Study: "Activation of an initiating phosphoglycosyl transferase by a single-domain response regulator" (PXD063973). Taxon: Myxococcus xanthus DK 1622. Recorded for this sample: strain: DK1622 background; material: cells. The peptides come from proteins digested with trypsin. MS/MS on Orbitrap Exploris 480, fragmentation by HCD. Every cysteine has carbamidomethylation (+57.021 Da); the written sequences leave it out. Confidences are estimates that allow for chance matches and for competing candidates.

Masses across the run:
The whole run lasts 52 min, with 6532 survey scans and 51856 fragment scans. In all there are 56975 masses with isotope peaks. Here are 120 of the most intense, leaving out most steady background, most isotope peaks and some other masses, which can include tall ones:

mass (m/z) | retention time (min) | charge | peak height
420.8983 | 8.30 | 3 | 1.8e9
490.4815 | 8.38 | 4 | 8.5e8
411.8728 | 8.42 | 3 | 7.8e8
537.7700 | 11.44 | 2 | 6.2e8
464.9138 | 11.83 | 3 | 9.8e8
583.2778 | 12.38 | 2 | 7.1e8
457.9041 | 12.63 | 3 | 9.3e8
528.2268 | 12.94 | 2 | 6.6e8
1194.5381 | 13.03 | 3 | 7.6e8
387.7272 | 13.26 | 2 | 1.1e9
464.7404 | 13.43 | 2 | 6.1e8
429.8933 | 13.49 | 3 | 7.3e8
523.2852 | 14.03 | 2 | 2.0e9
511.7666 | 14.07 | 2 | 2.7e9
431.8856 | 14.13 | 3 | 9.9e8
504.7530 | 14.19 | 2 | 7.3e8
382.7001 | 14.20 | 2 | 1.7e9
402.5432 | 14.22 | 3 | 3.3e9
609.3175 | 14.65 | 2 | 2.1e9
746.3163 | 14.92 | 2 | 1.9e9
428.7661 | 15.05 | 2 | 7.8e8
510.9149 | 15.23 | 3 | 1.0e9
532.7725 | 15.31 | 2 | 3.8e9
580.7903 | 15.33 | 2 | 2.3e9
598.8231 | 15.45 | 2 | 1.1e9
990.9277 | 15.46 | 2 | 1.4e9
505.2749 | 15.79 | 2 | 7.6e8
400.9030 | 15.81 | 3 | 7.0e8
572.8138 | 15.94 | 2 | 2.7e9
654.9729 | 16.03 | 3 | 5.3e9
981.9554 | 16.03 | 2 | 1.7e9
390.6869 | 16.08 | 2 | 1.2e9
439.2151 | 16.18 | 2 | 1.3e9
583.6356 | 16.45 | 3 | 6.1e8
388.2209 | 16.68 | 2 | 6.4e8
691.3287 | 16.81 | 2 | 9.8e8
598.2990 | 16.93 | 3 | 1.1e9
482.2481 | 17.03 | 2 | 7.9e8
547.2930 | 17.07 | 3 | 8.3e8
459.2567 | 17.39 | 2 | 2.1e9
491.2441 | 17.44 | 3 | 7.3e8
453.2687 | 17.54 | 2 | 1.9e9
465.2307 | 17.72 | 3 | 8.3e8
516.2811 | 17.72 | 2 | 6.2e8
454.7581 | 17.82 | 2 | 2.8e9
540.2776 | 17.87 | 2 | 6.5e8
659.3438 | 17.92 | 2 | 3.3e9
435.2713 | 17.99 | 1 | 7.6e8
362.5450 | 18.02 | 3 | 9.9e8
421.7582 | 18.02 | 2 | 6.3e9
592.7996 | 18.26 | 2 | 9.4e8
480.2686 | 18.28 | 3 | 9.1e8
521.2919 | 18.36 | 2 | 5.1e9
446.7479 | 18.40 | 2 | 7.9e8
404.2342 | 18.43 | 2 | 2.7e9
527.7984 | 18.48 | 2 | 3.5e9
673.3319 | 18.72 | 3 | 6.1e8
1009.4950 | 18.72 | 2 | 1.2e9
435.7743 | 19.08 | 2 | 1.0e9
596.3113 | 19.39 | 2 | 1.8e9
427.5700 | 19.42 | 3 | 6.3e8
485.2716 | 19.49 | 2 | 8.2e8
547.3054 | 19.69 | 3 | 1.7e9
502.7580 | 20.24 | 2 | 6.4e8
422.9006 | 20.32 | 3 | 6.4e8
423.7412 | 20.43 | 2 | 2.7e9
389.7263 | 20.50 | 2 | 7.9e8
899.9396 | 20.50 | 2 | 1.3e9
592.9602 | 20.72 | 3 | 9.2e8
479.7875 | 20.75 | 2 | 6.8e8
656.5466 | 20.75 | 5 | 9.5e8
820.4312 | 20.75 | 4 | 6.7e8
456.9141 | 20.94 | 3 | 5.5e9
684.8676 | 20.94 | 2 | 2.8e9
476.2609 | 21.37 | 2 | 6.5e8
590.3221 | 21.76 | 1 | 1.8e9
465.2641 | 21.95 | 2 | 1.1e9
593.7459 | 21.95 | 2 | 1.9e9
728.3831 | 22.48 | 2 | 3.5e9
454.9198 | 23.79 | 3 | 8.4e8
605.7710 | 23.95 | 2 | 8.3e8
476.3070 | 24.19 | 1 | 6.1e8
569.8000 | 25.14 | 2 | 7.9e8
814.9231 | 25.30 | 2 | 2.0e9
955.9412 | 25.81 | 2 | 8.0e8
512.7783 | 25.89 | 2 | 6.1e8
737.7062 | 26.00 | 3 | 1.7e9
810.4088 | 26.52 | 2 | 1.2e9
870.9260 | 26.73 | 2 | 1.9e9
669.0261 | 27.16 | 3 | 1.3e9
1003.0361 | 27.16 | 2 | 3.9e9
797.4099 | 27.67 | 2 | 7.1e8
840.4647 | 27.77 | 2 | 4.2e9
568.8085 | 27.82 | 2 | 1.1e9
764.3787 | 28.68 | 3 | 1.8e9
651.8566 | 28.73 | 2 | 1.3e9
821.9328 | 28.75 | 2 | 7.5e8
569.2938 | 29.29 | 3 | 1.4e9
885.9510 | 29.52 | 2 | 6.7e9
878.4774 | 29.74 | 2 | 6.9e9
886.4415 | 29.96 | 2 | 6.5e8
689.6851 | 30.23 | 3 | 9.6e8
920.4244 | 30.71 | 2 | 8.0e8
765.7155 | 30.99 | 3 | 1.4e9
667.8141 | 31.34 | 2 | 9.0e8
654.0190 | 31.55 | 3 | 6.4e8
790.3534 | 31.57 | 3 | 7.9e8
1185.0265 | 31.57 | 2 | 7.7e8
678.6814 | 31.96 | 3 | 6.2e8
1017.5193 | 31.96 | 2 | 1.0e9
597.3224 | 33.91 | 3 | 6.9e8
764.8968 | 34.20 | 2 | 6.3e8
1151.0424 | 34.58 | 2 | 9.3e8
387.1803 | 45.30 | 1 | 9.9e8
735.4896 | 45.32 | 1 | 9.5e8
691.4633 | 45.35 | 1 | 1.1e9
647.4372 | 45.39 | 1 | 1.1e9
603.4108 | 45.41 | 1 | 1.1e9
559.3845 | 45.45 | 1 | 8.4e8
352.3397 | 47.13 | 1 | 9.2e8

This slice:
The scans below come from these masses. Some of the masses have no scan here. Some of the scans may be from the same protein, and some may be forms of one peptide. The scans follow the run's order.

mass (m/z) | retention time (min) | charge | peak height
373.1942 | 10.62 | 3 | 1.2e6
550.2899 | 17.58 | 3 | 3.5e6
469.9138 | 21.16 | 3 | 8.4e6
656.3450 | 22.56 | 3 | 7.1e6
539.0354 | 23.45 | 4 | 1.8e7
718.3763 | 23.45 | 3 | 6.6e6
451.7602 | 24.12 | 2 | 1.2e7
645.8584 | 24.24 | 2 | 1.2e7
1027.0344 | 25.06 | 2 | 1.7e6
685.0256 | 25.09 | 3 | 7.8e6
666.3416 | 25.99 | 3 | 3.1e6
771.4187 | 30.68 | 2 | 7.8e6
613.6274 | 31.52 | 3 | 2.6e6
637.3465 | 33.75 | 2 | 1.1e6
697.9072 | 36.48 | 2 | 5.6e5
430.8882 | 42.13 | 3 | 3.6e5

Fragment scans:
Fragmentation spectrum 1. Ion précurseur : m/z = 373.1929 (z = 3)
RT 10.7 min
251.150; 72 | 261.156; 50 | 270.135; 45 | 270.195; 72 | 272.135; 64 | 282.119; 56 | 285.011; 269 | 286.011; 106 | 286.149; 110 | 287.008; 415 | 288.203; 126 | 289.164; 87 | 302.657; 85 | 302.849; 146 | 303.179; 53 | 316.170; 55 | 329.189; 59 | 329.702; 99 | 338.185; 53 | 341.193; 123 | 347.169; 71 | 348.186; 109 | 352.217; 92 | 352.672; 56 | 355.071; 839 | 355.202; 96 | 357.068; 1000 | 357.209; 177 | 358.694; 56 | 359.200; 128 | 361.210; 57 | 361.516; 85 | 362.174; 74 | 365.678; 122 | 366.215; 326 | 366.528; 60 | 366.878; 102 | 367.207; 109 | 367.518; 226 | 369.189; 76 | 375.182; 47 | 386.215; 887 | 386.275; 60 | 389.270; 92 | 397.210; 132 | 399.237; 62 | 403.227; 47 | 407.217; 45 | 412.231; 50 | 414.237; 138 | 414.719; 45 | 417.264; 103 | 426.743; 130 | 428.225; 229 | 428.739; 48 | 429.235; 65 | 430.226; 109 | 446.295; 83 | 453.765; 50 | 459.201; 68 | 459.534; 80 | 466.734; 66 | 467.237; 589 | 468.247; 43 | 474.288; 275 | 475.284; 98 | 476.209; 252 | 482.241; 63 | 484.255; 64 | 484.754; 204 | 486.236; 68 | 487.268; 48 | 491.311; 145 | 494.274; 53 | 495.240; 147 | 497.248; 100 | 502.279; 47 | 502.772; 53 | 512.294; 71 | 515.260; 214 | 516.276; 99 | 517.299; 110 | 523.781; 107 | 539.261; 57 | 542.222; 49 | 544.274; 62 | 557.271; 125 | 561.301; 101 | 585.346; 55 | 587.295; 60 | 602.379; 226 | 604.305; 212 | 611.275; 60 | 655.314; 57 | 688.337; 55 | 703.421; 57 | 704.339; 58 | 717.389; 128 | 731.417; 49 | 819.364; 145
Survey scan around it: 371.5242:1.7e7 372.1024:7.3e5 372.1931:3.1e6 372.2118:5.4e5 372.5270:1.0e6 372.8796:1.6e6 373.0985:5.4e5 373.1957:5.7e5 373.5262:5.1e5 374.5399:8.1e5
Interpretation: KGLDFESHGK
Certainty: probable
Source protein: DUF4178 domain-containing protein (MXAN_1181, Q1DD33)
Fragment ions: y4 (428.225); p-NH3+++ (367.518); y9++ (495.240); y7 (819.364); b4 (414.237); b4-NH3 (397.210); y5 (557.271); y3 (341.193); b5 (561.301); b9++ (486.236); y8++ (466.734); b5-NH3 (544.274); y6 (704.339); y5-H2O (539.261); y6++ (352.672); y5-H2O++ (270.135)
Looks chimeric with: RLFGKEPNR [z=3] - b2 (270.195); y2 (289.164); y3 (386.215); b3 (417.264); b4 (474.288); y4 (515.260); b5 (602.379); b6 (731.417)

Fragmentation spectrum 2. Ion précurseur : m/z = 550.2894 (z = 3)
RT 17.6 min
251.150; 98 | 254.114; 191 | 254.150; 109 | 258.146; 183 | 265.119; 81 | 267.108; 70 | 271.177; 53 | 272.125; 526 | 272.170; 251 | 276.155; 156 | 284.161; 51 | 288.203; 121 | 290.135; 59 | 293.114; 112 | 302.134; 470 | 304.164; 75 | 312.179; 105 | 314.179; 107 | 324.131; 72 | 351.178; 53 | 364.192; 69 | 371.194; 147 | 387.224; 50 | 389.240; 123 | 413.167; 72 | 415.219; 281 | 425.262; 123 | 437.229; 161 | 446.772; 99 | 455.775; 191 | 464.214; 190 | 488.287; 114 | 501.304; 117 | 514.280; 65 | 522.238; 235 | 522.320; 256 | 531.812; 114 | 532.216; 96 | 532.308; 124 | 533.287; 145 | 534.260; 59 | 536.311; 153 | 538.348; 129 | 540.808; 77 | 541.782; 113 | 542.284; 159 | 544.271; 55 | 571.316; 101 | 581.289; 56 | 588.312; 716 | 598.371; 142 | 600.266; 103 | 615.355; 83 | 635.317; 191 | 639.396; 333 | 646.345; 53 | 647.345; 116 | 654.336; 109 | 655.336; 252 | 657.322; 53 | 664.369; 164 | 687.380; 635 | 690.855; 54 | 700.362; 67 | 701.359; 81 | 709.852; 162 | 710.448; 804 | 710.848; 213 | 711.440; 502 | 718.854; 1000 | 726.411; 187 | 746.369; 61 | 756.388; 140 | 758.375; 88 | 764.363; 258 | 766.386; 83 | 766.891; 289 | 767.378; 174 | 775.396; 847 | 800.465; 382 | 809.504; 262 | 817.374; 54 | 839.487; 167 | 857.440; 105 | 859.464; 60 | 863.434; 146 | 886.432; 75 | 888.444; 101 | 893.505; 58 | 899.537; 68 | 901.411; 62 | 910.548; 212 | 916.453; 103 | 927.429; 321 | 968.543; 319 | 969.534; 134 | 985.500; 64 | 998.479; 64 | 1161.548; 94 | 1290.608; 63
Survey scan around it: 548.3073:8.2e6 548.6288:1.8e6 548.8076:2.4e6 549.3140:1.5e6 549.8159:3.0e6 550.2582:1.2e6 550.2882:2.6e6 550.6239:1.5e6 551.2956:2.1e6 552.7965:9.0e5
Interpretation: VLEREETQQFLEK
Certainty: confident
Source protein: Nucleotide-binding protein MXAN_6564 (MXAN_6564, Q1CY37)
Fragment ions: y11++ (718.854); y12++ (775.396); y12-NH3++ (766.891); y2-H2O (258.146); y5 (664.369); y11-H2O++ (709.852); y2 (276.155); y4 (536.311); b6 (756.388); y3 (389.240); y5-NH3 (647.345); y10++ (654.336); b5++ (314.179); b7 (857.440); y12-H2O++ (766.386); b8 (985.500)

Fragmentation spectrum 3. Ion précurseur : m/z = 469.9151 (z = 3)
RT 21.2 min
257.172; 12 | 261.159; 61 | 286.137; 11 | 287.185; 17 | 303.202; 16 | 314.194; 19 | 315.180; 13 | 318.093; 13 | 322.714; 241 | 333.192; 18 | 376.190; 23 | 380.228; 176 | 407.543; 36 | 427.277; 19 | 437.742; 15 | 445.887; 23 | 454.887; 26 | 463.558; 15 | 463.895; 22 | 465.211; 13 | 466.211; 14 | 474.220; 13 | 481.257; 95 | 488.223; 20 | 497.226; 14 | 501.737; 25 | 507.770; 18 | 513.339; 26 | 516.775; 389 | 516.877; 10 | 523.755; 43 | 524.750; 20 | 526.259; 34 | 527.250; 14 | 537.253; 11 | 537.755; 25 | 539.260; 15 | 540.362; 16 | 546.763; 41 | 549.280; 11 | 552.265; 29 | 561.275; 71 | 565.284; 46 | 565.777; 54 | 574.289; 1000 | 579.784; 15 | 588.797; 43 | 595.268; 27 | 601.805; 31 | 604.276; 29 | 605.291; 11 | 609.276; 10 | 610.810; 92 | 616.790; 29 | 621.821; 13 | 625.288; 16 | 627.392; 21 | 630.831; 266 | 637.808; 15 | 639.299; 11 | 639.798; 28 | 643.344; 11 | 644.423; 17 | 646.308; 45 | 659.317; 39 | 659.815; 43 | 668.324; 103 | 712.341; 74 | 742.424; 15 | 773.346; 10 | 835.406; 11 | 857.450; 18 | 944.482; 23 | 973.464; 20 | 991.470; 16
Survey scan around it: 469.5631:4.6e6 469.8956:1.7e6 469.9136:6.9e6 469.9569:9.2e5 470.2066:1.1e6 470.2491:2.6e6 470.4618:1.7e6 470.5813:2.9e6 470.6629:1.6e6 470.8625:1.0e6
Interpretation: FLDASDDSLIRR
Certainty: probable
Source protein: Nucleotide-binding protein MXAN_6564 (MXAN_6564, Q1CY37)
Fragment ions: y10++ (574.289); y9++ (516.775); y11++ (630.831); y5++ (322.714); y6++ (380.228); y8++ (481.257); b2 (261.159); y10-NH3++ (565.777); y10-H2O++ (565.284); y8-NH3 (944.482); b3 (376.190); y5-NH3 (627.392); y3-NH3 (427.277); y2-NH3 (314.194); y9-H2O++ (507.770); y7-NH3 (857.450); y5 (644.423); y4-NH3 (540.362); y6-NH3 (742.424); y7++ (437.742); y11-H2O++ (621.821); internal-SDD (318.093)

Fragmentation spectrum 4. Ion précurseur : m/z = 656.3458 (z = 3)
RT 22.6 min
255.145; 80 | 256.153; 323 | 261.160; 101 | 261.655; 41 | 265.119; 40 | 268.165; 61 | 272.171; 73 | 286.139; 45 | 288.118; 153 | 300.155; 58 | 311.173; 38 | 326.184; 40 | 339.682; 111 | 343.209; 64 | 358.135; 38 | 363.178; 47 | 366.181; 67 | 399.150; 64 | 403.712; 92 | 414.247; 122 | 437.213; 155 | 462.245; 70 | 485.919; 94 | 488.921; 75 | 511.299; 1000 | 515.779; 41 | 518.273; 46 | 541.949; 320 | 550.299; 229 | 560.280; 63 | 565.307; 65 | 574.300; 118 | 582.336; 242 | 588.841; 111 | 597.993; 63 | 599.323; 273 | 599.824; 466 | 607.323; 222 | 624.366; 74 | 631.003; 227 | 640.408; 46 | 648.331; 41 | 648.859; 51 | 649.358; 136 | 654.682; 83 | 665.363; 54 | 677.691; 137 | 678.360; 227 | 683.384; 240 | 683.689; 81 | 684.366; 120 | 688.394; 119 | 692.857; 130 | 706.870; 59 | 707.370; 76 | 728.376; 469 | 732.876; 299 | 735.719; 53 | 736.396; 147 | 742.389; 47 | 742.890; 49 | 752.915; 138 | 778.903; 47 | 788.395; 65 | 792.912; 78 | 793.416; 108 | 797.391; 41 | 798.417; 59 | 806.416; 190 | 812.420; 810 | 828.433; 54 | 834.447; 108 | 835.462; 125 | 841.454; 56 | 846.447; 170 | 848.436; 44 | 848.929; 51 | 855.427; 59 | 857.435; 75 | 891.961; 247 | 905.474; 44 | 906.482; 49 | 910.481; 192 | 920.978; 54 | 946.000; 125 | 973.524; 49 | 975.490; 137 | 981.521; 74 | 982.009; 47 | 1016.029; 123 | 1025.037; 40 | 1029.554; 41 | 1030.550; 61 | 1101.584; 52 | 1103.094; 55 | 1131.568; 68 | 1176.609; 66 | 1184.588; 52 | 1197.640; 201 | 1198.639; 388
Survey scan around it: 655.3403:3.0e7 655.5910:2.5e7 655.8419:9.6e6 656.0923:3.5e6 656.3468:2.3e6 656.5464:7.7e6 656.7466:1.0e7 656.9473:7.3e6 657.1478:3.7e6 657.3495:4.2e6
Interpretation: not identified
Seems to contain ions of: VHEAIQQVETADVPAGHVAYEVVR [z=4] - b4 (437.213); b5 (550.299); y5 (665.363); b6 (678.360); y6 (736.396); b7 (806.416); y7 (835.462); y9 (1029.554); y11 (1197.640)

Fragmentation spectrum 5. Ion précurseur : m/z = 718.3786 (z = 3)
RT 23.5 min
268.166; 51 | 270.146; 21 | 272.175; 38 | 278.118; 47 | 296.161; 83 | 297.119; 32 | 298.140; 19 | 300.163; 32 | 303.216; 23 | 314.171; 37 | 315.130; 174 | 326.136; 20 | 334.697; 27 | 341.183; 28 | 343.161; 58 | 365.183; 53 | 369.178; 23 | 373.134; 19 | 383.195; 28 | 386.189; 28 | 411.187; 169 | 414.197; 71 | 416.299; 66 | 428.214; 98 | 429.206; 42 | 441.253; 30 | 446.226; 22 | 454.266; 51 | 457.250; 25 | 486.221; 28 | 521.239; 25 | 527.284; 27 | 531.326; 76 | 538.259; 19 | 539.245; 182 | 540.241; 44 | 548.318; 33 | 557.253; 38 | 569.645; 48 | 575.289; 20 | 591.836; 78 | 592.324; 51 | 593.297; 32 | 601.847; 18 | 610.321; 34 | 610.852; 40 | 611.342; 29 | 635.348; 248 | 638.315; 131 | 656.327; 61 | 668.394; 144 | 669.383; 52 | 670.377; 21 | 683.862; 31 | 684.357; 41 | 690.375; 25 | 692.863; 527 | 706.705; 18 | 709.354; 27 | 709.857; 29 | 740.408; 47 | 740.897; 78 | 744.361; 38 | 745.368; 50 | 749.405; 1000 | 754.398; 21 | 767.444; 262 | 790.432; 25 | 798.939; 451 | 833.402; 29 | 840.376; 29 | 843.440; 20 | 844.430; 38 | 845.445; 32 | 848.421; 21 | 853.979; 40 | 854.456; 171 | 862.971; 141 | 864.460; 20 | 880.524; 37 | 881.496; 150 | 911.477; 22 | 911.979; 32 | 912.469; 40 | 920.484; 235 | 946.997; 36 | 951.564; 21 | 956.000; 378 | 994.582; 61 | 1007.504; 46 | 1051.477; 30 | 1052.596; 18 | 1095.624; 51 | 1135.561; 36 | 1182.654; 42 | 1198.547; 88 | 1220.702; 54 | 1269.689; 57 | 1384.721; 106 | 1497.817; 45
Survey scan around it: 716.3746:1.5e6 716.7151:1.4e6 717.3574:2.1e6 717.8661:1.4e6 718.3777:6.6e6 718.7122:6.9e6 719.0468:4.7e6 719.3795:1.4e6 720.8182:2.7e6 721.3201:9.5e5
Interpretation: ELADQVIDSSTLNVHDLKR
Certainty: confident
Source protein: Nucleotide-binding protein MXAN_6564 (MXAN_6564, Q1CY37)
Fragment ions: y13++ (749.405); y12++ (692.863); y14++ (798.939); y17++ (956.000); y6 (767.444); y11++ (635.348); y16++ (920.484); b5-H2O (539.245); internal-ADQ (315.130); y15-NH3++ (854.456); b4-H2O (411.187); y7 (881.496); y5 (668.394); y15++ (862.971); b6-H2O (638.315); y12 (1384.721); internal-LADQ (428.214); b3-H2O (296.161); y13-NH3++ (740.897); y10++ (591.836); y4 (531.326); internal-ADQV (414.197); y3 (416.299); b6 (656.327); y8 (994.582); internal-DQV (343.161); y11 (1269.689); y9 (1095.624); y13-H2O++ (740.408); y13 (1497.817); y10 (1182.654); b4 (429.206); y12-NH3++ (684.357); b5 (557.253); b3 (314.171); y17-H2O++ (946.997); y9++ (548.318); y16-NH3++ (911.979); y12-H2O++ (683.862); y7++ (441.253); y5++ (334.697); y14-NH3++ (790.432); y2 (303.216); y16-H2O++ (911.477); y7-NH3 (864.460)

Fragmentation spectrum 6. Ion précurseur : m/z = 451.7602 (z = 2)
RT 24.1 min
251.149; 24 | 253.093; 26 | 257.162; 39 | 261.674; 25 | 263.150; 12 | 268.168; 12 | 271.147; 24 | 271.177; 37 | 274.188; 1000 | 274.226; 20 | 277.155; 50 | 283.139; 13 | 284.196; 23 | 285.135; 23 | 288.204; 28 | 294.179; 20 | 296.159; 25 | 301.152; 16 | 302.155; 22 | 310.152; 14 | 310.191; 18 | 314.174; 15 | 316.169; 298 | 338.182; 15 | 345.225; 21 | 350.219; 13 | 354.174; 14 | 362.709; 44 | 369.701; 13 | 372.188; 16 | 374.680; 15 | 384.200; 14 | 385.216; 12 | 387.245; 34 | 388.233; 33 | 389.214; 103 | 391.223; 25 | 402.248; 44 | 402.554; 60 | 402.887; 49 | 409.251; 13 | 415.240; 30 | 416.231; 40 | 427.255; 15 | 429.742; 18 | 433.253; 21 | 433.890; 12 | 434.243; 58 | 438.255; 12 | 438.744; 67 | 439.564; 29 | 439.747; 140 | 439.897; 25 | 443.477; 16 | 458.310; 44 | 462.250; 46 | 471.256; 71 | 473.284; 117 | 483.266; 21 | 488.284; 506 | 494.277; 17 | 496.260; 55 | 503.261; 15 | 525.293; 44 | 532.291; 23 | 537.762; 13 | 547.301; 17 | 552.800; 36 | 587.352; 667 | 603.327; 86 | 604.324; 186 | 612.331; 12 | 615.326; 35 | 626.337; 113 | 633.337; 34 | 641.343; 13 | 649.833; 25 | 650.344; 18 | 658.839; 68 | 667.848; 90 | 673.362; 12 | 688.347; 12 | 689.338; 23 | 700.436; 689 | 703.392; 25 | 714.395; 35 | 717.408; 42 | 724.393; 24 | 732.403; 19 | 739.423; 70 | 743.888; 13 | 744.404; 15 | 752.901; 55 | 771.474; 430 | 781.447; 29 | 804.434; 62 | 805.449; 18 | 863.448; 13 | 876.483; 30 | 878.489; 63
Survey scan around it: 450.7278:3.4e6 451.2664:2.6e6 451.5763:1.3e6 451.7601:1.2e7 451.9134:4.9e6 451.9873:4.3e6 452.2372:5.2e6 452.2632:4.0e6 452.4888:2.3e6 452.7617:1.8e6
Interpretation: MALVVDVR
Certainty: confident
Source protein: Nucleotide-binding protein MXAN_6564 (MXAN_6564, Q1CY37)
Fragment ions: y2 (274.188); y6 (700.436); y5 (587.352); y4 (488.284); y7 (771.474); b3 (316.169); y3 (389.214); y4-NH3 (471.256); y2-NH3 (257.162); a4 (387.245); b4 (415.240); internal-ALV (284.196); y5++ (294.179); y3-NH3 (372.188); internal-LVVD (427.255)
Looks chimeric with: EALVHTVMANLR [z=3] - y2 (288.204); b3 (314.174); y3 (402.248); y4 (473.284); y5 (604.324); y6 (703.392)

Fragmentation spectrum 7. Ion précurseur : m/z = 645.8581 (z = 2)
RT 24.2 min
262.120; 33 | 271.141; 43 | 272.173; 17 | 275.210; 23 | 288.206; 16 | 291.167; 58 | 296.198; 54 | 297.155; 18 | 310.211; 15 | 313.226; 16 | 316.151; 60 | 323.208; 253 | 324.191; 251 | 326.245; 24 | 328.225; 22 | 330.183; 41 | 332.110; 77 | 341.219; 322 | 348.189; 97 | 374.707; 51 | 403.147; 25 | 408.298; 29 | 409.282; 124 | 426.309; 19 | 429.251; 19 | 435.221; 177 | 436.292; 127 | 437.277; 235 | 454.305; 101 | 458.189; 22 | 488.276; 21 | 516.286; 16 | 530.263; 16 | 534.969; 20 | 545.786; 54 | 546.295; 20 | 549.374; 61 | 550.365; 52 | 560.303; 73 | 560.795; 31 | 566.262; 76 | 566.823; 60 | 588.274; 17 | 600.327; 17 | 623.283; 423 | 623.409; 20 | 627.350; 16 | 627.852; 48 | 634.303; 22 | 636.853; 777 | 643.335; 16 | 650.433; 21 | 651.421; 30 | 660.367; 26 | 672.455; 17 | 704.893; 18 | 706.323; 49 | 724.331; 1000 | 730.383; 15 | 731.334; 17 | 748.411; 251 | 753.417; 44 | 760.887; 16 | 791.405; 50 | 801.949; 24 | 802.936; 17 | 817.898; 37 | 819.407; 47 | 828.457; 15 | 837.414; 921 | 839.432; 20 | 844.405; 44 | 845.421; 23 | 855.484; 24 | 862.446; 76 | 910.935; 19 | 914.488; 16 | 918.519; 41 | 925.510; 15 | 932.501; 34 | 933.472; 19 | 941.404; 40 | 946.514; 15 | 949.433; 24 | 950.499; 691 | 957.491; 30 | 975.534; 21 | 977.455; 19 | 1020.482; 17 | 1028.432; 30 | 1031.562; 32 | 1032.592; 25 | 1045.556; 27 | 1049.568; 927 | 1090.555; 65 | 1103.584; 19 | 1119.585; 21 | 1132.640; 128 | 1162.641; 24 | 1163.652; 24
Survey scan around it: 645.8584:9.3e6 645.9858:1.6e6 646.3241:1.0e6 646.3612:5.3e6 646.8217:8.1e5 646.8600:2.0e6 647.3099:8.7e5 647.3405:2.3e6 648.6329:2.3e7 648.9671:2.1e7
Interpretation: QIVIITGMSGSGK
Certainty: confident
Source protein: Nucleotide-binding protein MXAN_6564 (MXAN_6564, Q1CY37)
Fragment ions: y8 (724.331); y11 (1049.568); y9 (837.414); p-H2O++ (636.853); y10 (950.499); y7 (623.283); b3 (341.219); b3-H2O (323.208); b3-NH3 (324.191); b4-NH3 (437.277); y5 (435.221); b4-H2O (436.292); b4 (454.305); y4 (348.189); y6 (566.262); b5-H2O (549.374); y3 (291.167); b5-NH3 (550.365); y8-H2O (706.323); y9-H2O (819.407); y11-H2O (1031.562); internal-IVI (326.245); internal-IIT (328.225); a4 (426.309); y10-NH3 (933.472); a3 (313.226); y11-H2O++ (516.286); internal-IIT-H2O (310.211)
Looks chimeric with: VMVVVSDTGQGIPPEHLR [z=3] - y2 (288.206); b3 (330.183); b4 (429.251); b7 (730.383); y6 (748.411); y8 (918.519)

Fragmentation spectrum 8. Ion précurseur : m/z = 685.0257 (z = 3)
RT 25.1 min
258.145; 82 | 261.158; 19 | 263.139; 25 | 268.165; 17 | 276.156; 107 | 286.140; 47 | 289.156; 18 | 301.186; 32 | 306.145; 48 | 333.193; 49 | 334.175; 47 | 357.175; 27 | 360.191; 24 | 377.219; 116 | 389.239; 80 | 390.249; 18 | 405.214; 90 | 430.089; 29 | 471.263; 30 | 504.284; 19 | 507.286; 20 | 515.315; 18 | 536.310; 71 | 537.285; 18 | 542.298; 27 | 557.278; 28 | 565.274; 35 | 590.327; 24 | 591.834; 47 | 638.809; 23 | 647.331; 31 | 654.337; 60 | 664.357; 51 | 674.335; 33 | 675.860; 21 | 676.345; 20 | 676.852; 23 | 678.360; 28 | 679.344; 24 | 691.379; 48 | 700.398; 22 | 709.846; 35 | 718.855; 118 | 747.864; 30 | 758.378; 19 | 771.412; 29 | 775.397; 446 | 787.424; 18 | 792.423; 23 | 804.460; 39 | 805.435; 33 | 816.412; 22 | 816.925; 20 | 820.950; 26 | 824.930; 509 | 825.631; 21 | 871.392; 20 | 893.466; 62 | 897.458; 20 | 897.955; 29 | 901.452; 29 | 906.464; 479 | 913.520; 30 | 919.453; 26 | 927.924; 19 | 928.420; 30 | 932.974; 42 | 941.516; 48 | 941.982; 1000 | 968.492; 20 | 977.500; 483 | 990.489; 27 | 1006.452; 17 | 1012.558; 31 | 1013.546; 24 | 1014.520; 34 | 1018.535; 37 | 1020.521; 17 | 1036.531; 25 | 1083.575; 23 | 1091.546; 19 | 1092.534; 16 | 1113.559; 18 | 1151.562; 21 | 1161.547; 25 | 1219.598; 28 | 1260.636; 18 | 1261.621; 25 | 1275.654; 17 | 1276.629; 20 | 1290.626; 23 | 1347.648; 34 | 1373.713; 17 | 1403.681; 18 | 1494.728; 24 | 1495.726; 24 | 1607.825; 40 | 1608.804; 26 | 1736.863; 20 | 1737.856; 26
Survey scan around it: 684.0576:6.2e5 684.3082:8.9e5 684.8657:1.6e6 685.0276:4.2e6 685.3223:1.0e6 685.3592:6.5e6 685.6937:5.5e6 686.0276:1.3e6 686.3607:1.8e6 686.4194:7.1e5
Against scan 2, this peptide measures about 404.21 Da heavier. Shared peaks include scan 2's y2, y3, y4, y5, y10++, y11++ and y12++.
Interpretation: VAAYVLEREETQQFLEK
Certainty: confident
Source protein: Nucleotide-binding protein MXAN_6564 (MXAN_6564, Q1CY37)
Fragment ions: y15++ (941.982); y13++ (824.930); y16++ (977.500); y14++ (906.464); y12++ (775.397); y11++ (718.855); a4 (377.219); y2 (276.156); b4 (405.214); y2-H2O (258.145); y3 (389.239); y4 (536.310); y7 (893.466); y10++ (654.337); y5 (664.357); internal-AAY (306.145); internal-AYV (334.175); y15-H2O++ (932.974); y11-H2O++ (709.846); b9-NH3 (1014.520); y5-NH3 (647.331); y14-NH3++ (897.955); internal-YV (263.139); p-NH3+++ (679.344); b9-H2O (1013.546); y10-NH3 (1290.626); y6 (792.423); y13-NH3++ (816.412); y9 (1151.562); y16-H2O++ (968.492); y14-H2O++ (897.458); internal-FL (261.158); b5 (504.284)
Looks chimeric with: ADVAAHITGTVWK [z=2] - b3 (286.140); y2 (333.193); b4 (357.175); b6 (565.274); y5 (590.327); b7 (678.360); y6 (691.379); y7 (804.460); y8 (941.516); y9 (1012.558)

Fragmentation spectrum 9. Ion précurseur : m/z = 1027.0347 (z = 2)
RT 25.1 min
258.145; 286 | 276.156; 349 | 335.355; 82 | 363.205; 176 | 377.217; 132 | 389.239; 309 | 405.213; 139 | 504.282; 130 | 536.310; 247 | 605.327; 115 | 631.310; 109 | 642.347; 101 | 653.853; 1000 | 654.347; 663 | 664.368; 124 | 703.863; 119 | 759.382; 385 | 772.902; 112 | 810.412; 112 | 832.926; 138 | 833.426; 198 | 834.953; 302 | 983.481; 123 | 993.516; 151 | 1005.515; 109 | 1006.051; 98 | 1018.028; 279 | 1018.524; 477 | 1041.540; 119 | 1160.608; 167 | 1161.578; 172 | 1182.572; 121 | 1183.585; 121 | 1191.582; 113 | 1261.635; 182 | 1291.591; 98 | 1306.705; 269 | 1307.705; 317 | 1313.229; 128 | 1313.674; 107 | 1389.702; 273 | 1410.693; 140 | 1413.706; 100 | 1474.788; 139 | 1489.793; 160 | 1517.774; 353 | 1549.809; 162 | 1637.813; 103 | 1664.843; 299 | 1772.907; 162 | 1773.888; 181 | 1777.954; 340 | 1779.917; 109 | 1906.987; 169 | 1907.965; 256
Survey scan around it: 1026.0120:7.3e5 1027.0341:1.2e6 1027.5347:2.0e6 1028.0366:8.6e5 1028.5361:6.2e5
The same neutral mass as scan 8, in a different charge state and at about the same time. Shared peaks include scan 8's b4, b5, y2, y3, y4 and y5.
Interpretation: VAAYVLEREETQQFLEK
Certainty: confident
Source protein: Nucleotide-binding protein MXAN_6564 (MXAN_6564, Q1CY37)
Fragment ions: p-NH3++ (1018.524); b13++ (759.382); b13 (1517.774); y2 (276.156); y3 (389.239); b14 (1664.843); y2-H2O (258.145); p-H2O++ (1018.028); b12 (1389.702); y4 (536.310); b14++ iso1 (833.426); b11 (1261.635); b16 (1906.987); b10 (1160.608); y12 (1549.809); b4 (405.213); b14++ (832.926); a4 (377.217); b5 (504.282); y5 (664.368)

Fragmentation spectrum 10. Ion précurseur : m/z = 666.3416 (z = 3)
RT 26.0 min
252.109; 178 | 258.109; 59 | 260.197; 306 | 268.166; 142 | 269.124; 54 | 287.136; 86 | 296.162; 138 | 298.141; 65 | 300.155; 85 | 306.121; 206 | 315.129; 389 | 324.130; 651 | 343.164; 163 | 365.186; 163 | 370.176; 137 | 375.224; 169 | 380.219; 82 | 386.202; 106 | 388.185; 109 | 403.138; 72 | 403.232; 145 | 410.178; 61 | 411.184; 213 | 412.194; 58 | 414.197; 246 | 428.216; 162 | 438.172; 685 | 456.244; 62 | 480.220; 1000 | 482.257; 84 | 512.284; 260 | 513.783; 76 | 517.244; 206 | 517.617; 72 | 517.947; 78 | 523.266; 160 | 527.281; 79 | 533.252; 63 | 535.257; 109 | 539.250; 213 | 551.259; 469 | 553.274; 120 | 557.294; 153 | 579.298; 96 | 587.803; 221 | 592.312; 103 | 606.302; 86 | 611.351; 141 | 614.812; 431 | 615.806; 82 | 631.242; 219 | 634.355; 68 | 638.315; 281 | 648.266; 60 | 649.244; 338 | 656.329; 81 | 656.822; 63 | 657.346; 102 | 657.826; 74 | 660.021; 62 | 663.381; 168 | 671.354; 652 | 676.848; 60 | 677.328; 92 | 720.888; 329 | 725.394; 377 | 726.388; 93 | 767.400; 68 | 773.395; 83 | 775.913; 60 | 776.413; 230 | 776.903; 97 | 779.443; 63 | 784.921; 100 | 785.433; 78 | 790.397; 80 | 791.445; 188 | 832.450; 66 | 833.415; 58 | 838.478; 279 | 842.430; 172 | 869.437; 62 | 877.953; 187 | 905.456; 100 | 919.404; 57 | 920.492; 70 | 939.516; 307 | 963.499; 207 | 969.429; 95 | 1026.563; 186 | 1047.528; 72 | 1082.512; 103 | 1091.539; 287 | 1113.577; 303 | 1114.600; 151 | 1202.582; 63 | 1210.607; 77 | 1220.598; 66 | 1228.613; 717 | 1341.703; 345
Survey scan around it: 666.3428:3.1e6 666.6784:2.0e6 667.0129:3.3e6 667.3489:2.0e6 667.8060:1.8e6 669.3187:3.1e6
Compared with scan 5, this peptide measures about 156.11 Da lighter. Shared peaks include scan 5's b6. Shifted by that mass: that scan's y4 to 375.224 (y3 here), y5 to 512.284 (y4 here), y7 to 725.394 (y6 here), y8 to 838.478 (y7 here), y9 to 939.516 (y8 here).
Interpretation: ELADQVIDSSTLNVHDLK
Certainty: confident
Source protein: Nucleotide-binding protein MXAN_6564 (MXAN_6564, Q1CY37)
Fragment ions: y11 (1228.613); y12++ (671.354); y11++ (614.812); internal-ADQ (315.129); y6 (725.394); y12 (1341.703); y13++ (720.888); y8 (939.516); y2 (260.197); b6-H2O (638.315); y7 (838.478); y4 (512.284); internal-ADQV (414.197); y14-NH3++ (776.413); b4-H2O (411.184); b5-H2O (539.250); y16++ (877.953); y9 (1026.563); y15++ (842.430); y3 (375.224); internal-DQV (343.164); internal-LADQ (428.216); y10++ (557.294); y5 (611.351); b3-H2O (296.162); y14++ (784.921); y11-NH3++ (606.302); internal-LAD (300.155); b6 (656.329); y11-H2O (1210.607); y9++ (513.783); y16-NH3++ (869.437); internal-DQVI (456.244); y14-H2O++ (775.913)

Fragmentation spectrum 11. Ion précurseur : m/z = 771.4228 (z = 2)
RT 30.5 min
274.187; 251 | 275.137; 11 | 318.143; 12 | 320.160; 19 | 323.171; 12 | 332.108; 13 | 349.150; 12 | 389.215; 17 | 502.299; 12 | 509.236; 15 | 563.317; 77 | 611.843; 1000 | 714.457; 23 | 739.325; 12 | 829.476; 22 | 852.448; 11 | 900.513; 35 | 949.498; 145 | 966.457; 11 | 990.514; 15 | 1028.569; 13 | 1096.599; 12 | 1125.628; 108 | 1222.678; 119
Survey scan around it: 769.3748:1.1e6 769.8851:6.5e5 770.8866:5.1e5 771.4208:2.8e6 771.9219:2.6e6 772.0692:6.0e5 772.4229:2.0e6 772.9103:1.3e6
Interpretation: YGVPPQADLVLDVR
Certainty: confident
Source protein: Nucleotide-binding protein MXAN_6564 (MXAN_6564, Q1CY37)
Fragment ions: y11++ (611.843); y2 (274.187); y11 (1222.678); y10 (1125.628); y10++ (563.317); y8 (900.513); y6 (714.457); y7 (829.476); b3 (320.160); y3 (389.215); internal-PPQAD (509.236); y9 (1028.569); internal-PPQ (323.171); y4 (502.299)

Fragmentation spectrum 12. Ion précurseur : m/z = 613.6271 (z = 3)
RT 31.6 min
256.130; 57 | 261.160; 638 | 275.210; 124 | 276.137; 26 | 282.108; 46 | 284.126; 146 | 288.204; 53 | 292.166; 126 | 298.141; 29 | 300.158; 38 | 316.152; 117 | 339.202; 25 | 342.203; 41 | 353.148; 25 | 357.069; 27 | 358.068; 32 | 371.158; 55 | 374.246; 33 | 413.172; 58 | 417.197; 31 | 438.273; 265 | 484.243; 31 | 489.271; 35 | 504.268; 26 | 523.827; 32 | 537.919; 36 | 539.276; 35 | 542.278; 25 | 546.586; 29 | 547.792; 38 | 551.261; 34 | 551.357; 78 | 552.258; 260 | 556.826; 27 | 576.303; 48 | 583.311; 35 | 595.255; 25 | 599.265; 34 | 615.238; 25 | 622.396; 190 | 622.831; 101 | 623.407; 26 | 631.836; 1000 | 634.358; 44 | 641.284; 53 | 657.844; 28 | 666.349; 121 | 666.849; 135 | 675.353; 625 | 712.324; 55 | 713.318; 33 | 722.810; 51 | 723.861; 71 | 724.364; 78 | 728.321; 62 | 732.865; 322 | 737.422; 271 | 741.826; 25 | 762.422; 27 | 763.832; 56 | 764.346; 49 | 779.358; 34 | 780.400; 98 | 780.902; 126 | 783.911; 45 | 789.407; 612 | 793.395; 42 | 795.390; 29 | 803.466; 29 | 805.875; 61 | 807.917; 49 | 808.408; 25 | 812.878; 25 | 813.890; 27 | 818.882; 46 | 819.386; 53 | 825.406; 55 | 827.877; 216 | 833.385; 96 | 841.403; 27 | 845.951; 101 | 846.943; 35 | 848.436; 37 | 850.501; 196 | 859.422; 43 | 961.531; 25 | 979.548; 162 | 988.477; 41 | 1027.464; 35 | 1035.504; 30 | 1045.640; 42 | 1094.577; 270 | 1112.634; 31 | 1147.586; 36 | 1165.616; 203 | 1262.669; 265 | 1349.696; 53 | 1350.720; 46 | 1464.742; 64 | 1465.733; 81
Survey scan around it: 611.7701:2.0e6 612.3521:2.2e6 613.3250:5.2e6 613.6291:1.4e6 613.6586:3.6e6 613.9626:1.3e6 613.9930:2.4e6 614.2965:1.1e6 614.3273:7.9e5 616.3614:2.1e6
Interpretation: none found

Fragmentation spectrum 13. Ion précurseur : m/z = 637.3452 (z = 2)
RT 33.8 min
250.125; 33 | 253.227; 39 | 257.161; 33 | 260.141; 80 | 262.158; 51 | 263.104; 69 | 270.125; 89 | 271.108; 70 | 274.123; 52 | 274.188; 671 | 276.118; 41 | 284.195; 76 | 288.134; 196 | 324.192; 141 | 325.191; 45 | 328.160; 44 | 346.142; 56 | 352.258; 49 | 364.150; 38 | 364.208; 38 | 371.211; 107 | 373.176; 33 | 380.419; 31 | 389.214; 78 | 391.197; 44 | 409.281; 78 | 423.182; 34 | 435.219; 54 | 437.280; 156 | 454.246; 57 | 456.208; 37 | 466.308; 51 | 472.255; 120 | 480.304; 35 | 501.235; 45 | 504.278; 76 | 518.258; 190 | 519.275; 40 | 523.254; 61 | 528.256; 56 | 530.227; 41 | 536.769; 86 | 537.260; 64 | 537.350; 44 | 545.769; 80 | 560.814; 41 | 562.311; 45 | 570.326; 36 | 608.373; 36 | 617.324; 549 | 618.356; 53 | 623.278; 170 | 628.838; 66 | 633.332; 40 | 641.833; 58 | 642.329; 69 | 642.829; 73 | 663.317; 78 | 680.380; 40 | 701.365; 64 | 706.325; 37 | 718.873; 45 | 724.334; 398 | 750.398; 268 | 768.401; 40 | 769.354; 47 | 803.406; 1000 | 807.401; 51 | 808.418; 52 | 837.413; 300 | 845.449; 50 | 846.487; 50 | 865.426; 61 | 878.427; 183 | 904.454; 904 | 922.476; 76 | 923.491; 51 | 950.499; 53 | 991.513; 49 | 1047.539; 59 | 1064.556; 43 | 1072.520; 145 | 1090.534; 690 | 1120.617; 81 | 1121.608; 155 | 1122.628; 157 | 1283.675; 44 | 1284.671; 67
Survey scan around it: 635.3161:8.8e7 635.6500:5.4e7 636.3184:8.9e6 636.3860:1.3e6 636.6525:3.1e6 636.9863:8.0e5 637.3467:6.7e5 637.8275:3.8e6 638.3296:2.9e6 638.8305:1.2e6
Compared with scan 7, the neutral mass is about 17.03 Da lighter. The peaks in common include that scan's y5, y7, y8, y9 and y10. Moved by the same mass: that scan's b3 to 324.192, b4 to 437.280.
Interpretation: [-17.0265]-QIVIITGMSGSGK
Certainty: probable
Source protein: Nucleotide-binding protein MXAN_6564 (MXAN_6564, Q1CY37)
Fragment ions: y8 (724.334); y9 (837.413); y7 (623.278); b4 (437.280); b3 (324.192); a4 (409.281); p-NH3++ (628.838); y5 (435.219); y10 (950.499); y8-H2O (706.325)
Looks chimeric with: AIWTWVEDVR [z=2] - y2 (274.188); b3 (371.211); y3 (389.214); b4 (472.255); y4 (518.258); y5 (617.324); y6 (803.406); y7 (904.454); y8 (1090.534)

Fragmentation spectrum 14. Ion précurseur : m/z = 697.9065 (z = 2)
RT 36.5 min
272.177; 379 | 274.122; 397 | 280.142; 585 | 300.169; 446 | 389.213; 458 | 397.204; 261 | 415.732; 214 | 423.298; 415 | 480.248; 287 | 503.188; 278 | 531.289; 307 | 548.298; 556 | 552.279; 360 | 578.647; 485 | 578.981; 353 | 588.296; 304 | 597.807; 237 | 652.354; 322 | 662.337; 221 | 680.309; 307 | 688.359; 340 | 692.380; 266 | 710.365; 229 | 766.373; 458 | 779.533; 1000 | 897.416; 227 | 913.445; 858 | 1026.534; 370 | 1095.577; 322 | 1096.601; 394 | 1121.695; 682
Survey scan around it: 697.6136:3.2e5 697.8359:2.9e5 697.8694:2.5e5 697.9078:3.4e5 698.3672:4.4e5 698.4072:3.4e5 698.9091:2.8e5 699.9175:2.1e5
Interpretation: CIDNLPVLLLPK
Certainty: possible
Source protein: Nucleotide-binding protein MXAN_6564 (MXAN_6564, Q1CY37), if the peptide is right
Fragment ions: y7 (779.533); y10 (1121.695); b2 (274.122); b4 (503.188)

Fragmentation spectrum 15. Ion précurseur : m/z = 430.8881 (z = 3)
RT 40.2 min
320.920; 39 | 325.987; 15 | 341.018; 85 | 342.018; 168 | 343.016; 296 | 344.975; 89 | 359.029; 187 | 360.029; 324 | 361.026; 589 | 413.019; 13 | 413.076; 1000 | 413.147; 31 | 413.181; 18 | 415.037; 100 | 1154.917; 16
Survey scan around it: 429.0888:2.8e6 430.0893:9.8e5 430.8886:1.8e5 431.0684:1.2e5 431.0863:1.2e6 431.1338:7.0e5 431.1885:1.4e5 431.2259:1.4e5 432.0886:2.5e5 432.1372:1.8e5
Interpretation: no reliable match

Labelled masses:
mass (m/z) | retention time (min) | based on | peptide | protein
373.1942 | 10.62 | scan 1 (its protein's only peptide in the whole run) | KGLDFESHGK | DUF4178 domain-containing protein (Q1DD33) (rests on one peptide)
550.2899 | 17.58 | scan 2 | VLEREETQQFLEK | MXAN_6564
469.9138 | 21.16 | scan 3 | FLDASDDSLIRR | MXAN_6564
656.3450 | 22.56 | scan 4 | unassigned | -
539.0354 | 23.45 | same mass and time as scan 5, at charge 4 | ELADQVIDSSTLNVHDLKR | MXAN_6564
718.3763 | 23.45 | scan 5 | ELADQVIDSSTLNVHDLKR | MXAN_6564
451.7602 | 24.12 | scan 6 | MALVVDVR | MXAN_6564
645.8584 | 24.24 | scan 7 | QIVIITGMSGSGK | MXAN_6564
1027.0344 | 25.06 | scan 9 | VAAYVLEREETQQFLEK | MXAN_6564
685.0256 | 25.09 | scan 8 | VAAYVLEREETQQFLEK | MXAN_6564
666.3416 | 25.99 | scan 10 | ELADQVIDSSTLNVHDLK | MXAN_6564
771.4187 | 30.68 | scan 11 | YGVPPQADLVLDVR | MXAN_6564
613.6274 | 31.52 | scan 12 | unassigned | -
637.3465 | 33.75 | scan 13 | [-17.0265]-QIVIITGMSGSGK | MXAN_6564
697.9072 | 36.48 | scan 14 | CIDNLPVLLLPK (uncertain) | MXAN_6564, if the peptide is right
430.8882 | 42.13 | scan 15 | unassigned | -

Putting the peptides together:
- Scans 2, 3, 5, 6, 7, 8, 9, 10, 11 and 13: 8 peptides of Nucleotide-binding protein MXAN_6564 (MXAN_6564, Q1CY37). These scans cover residues 7-19, 57-64, 90-101, 133-151, 176-189 and 210-226 of its 287 residues. Scan 14 may belong here too.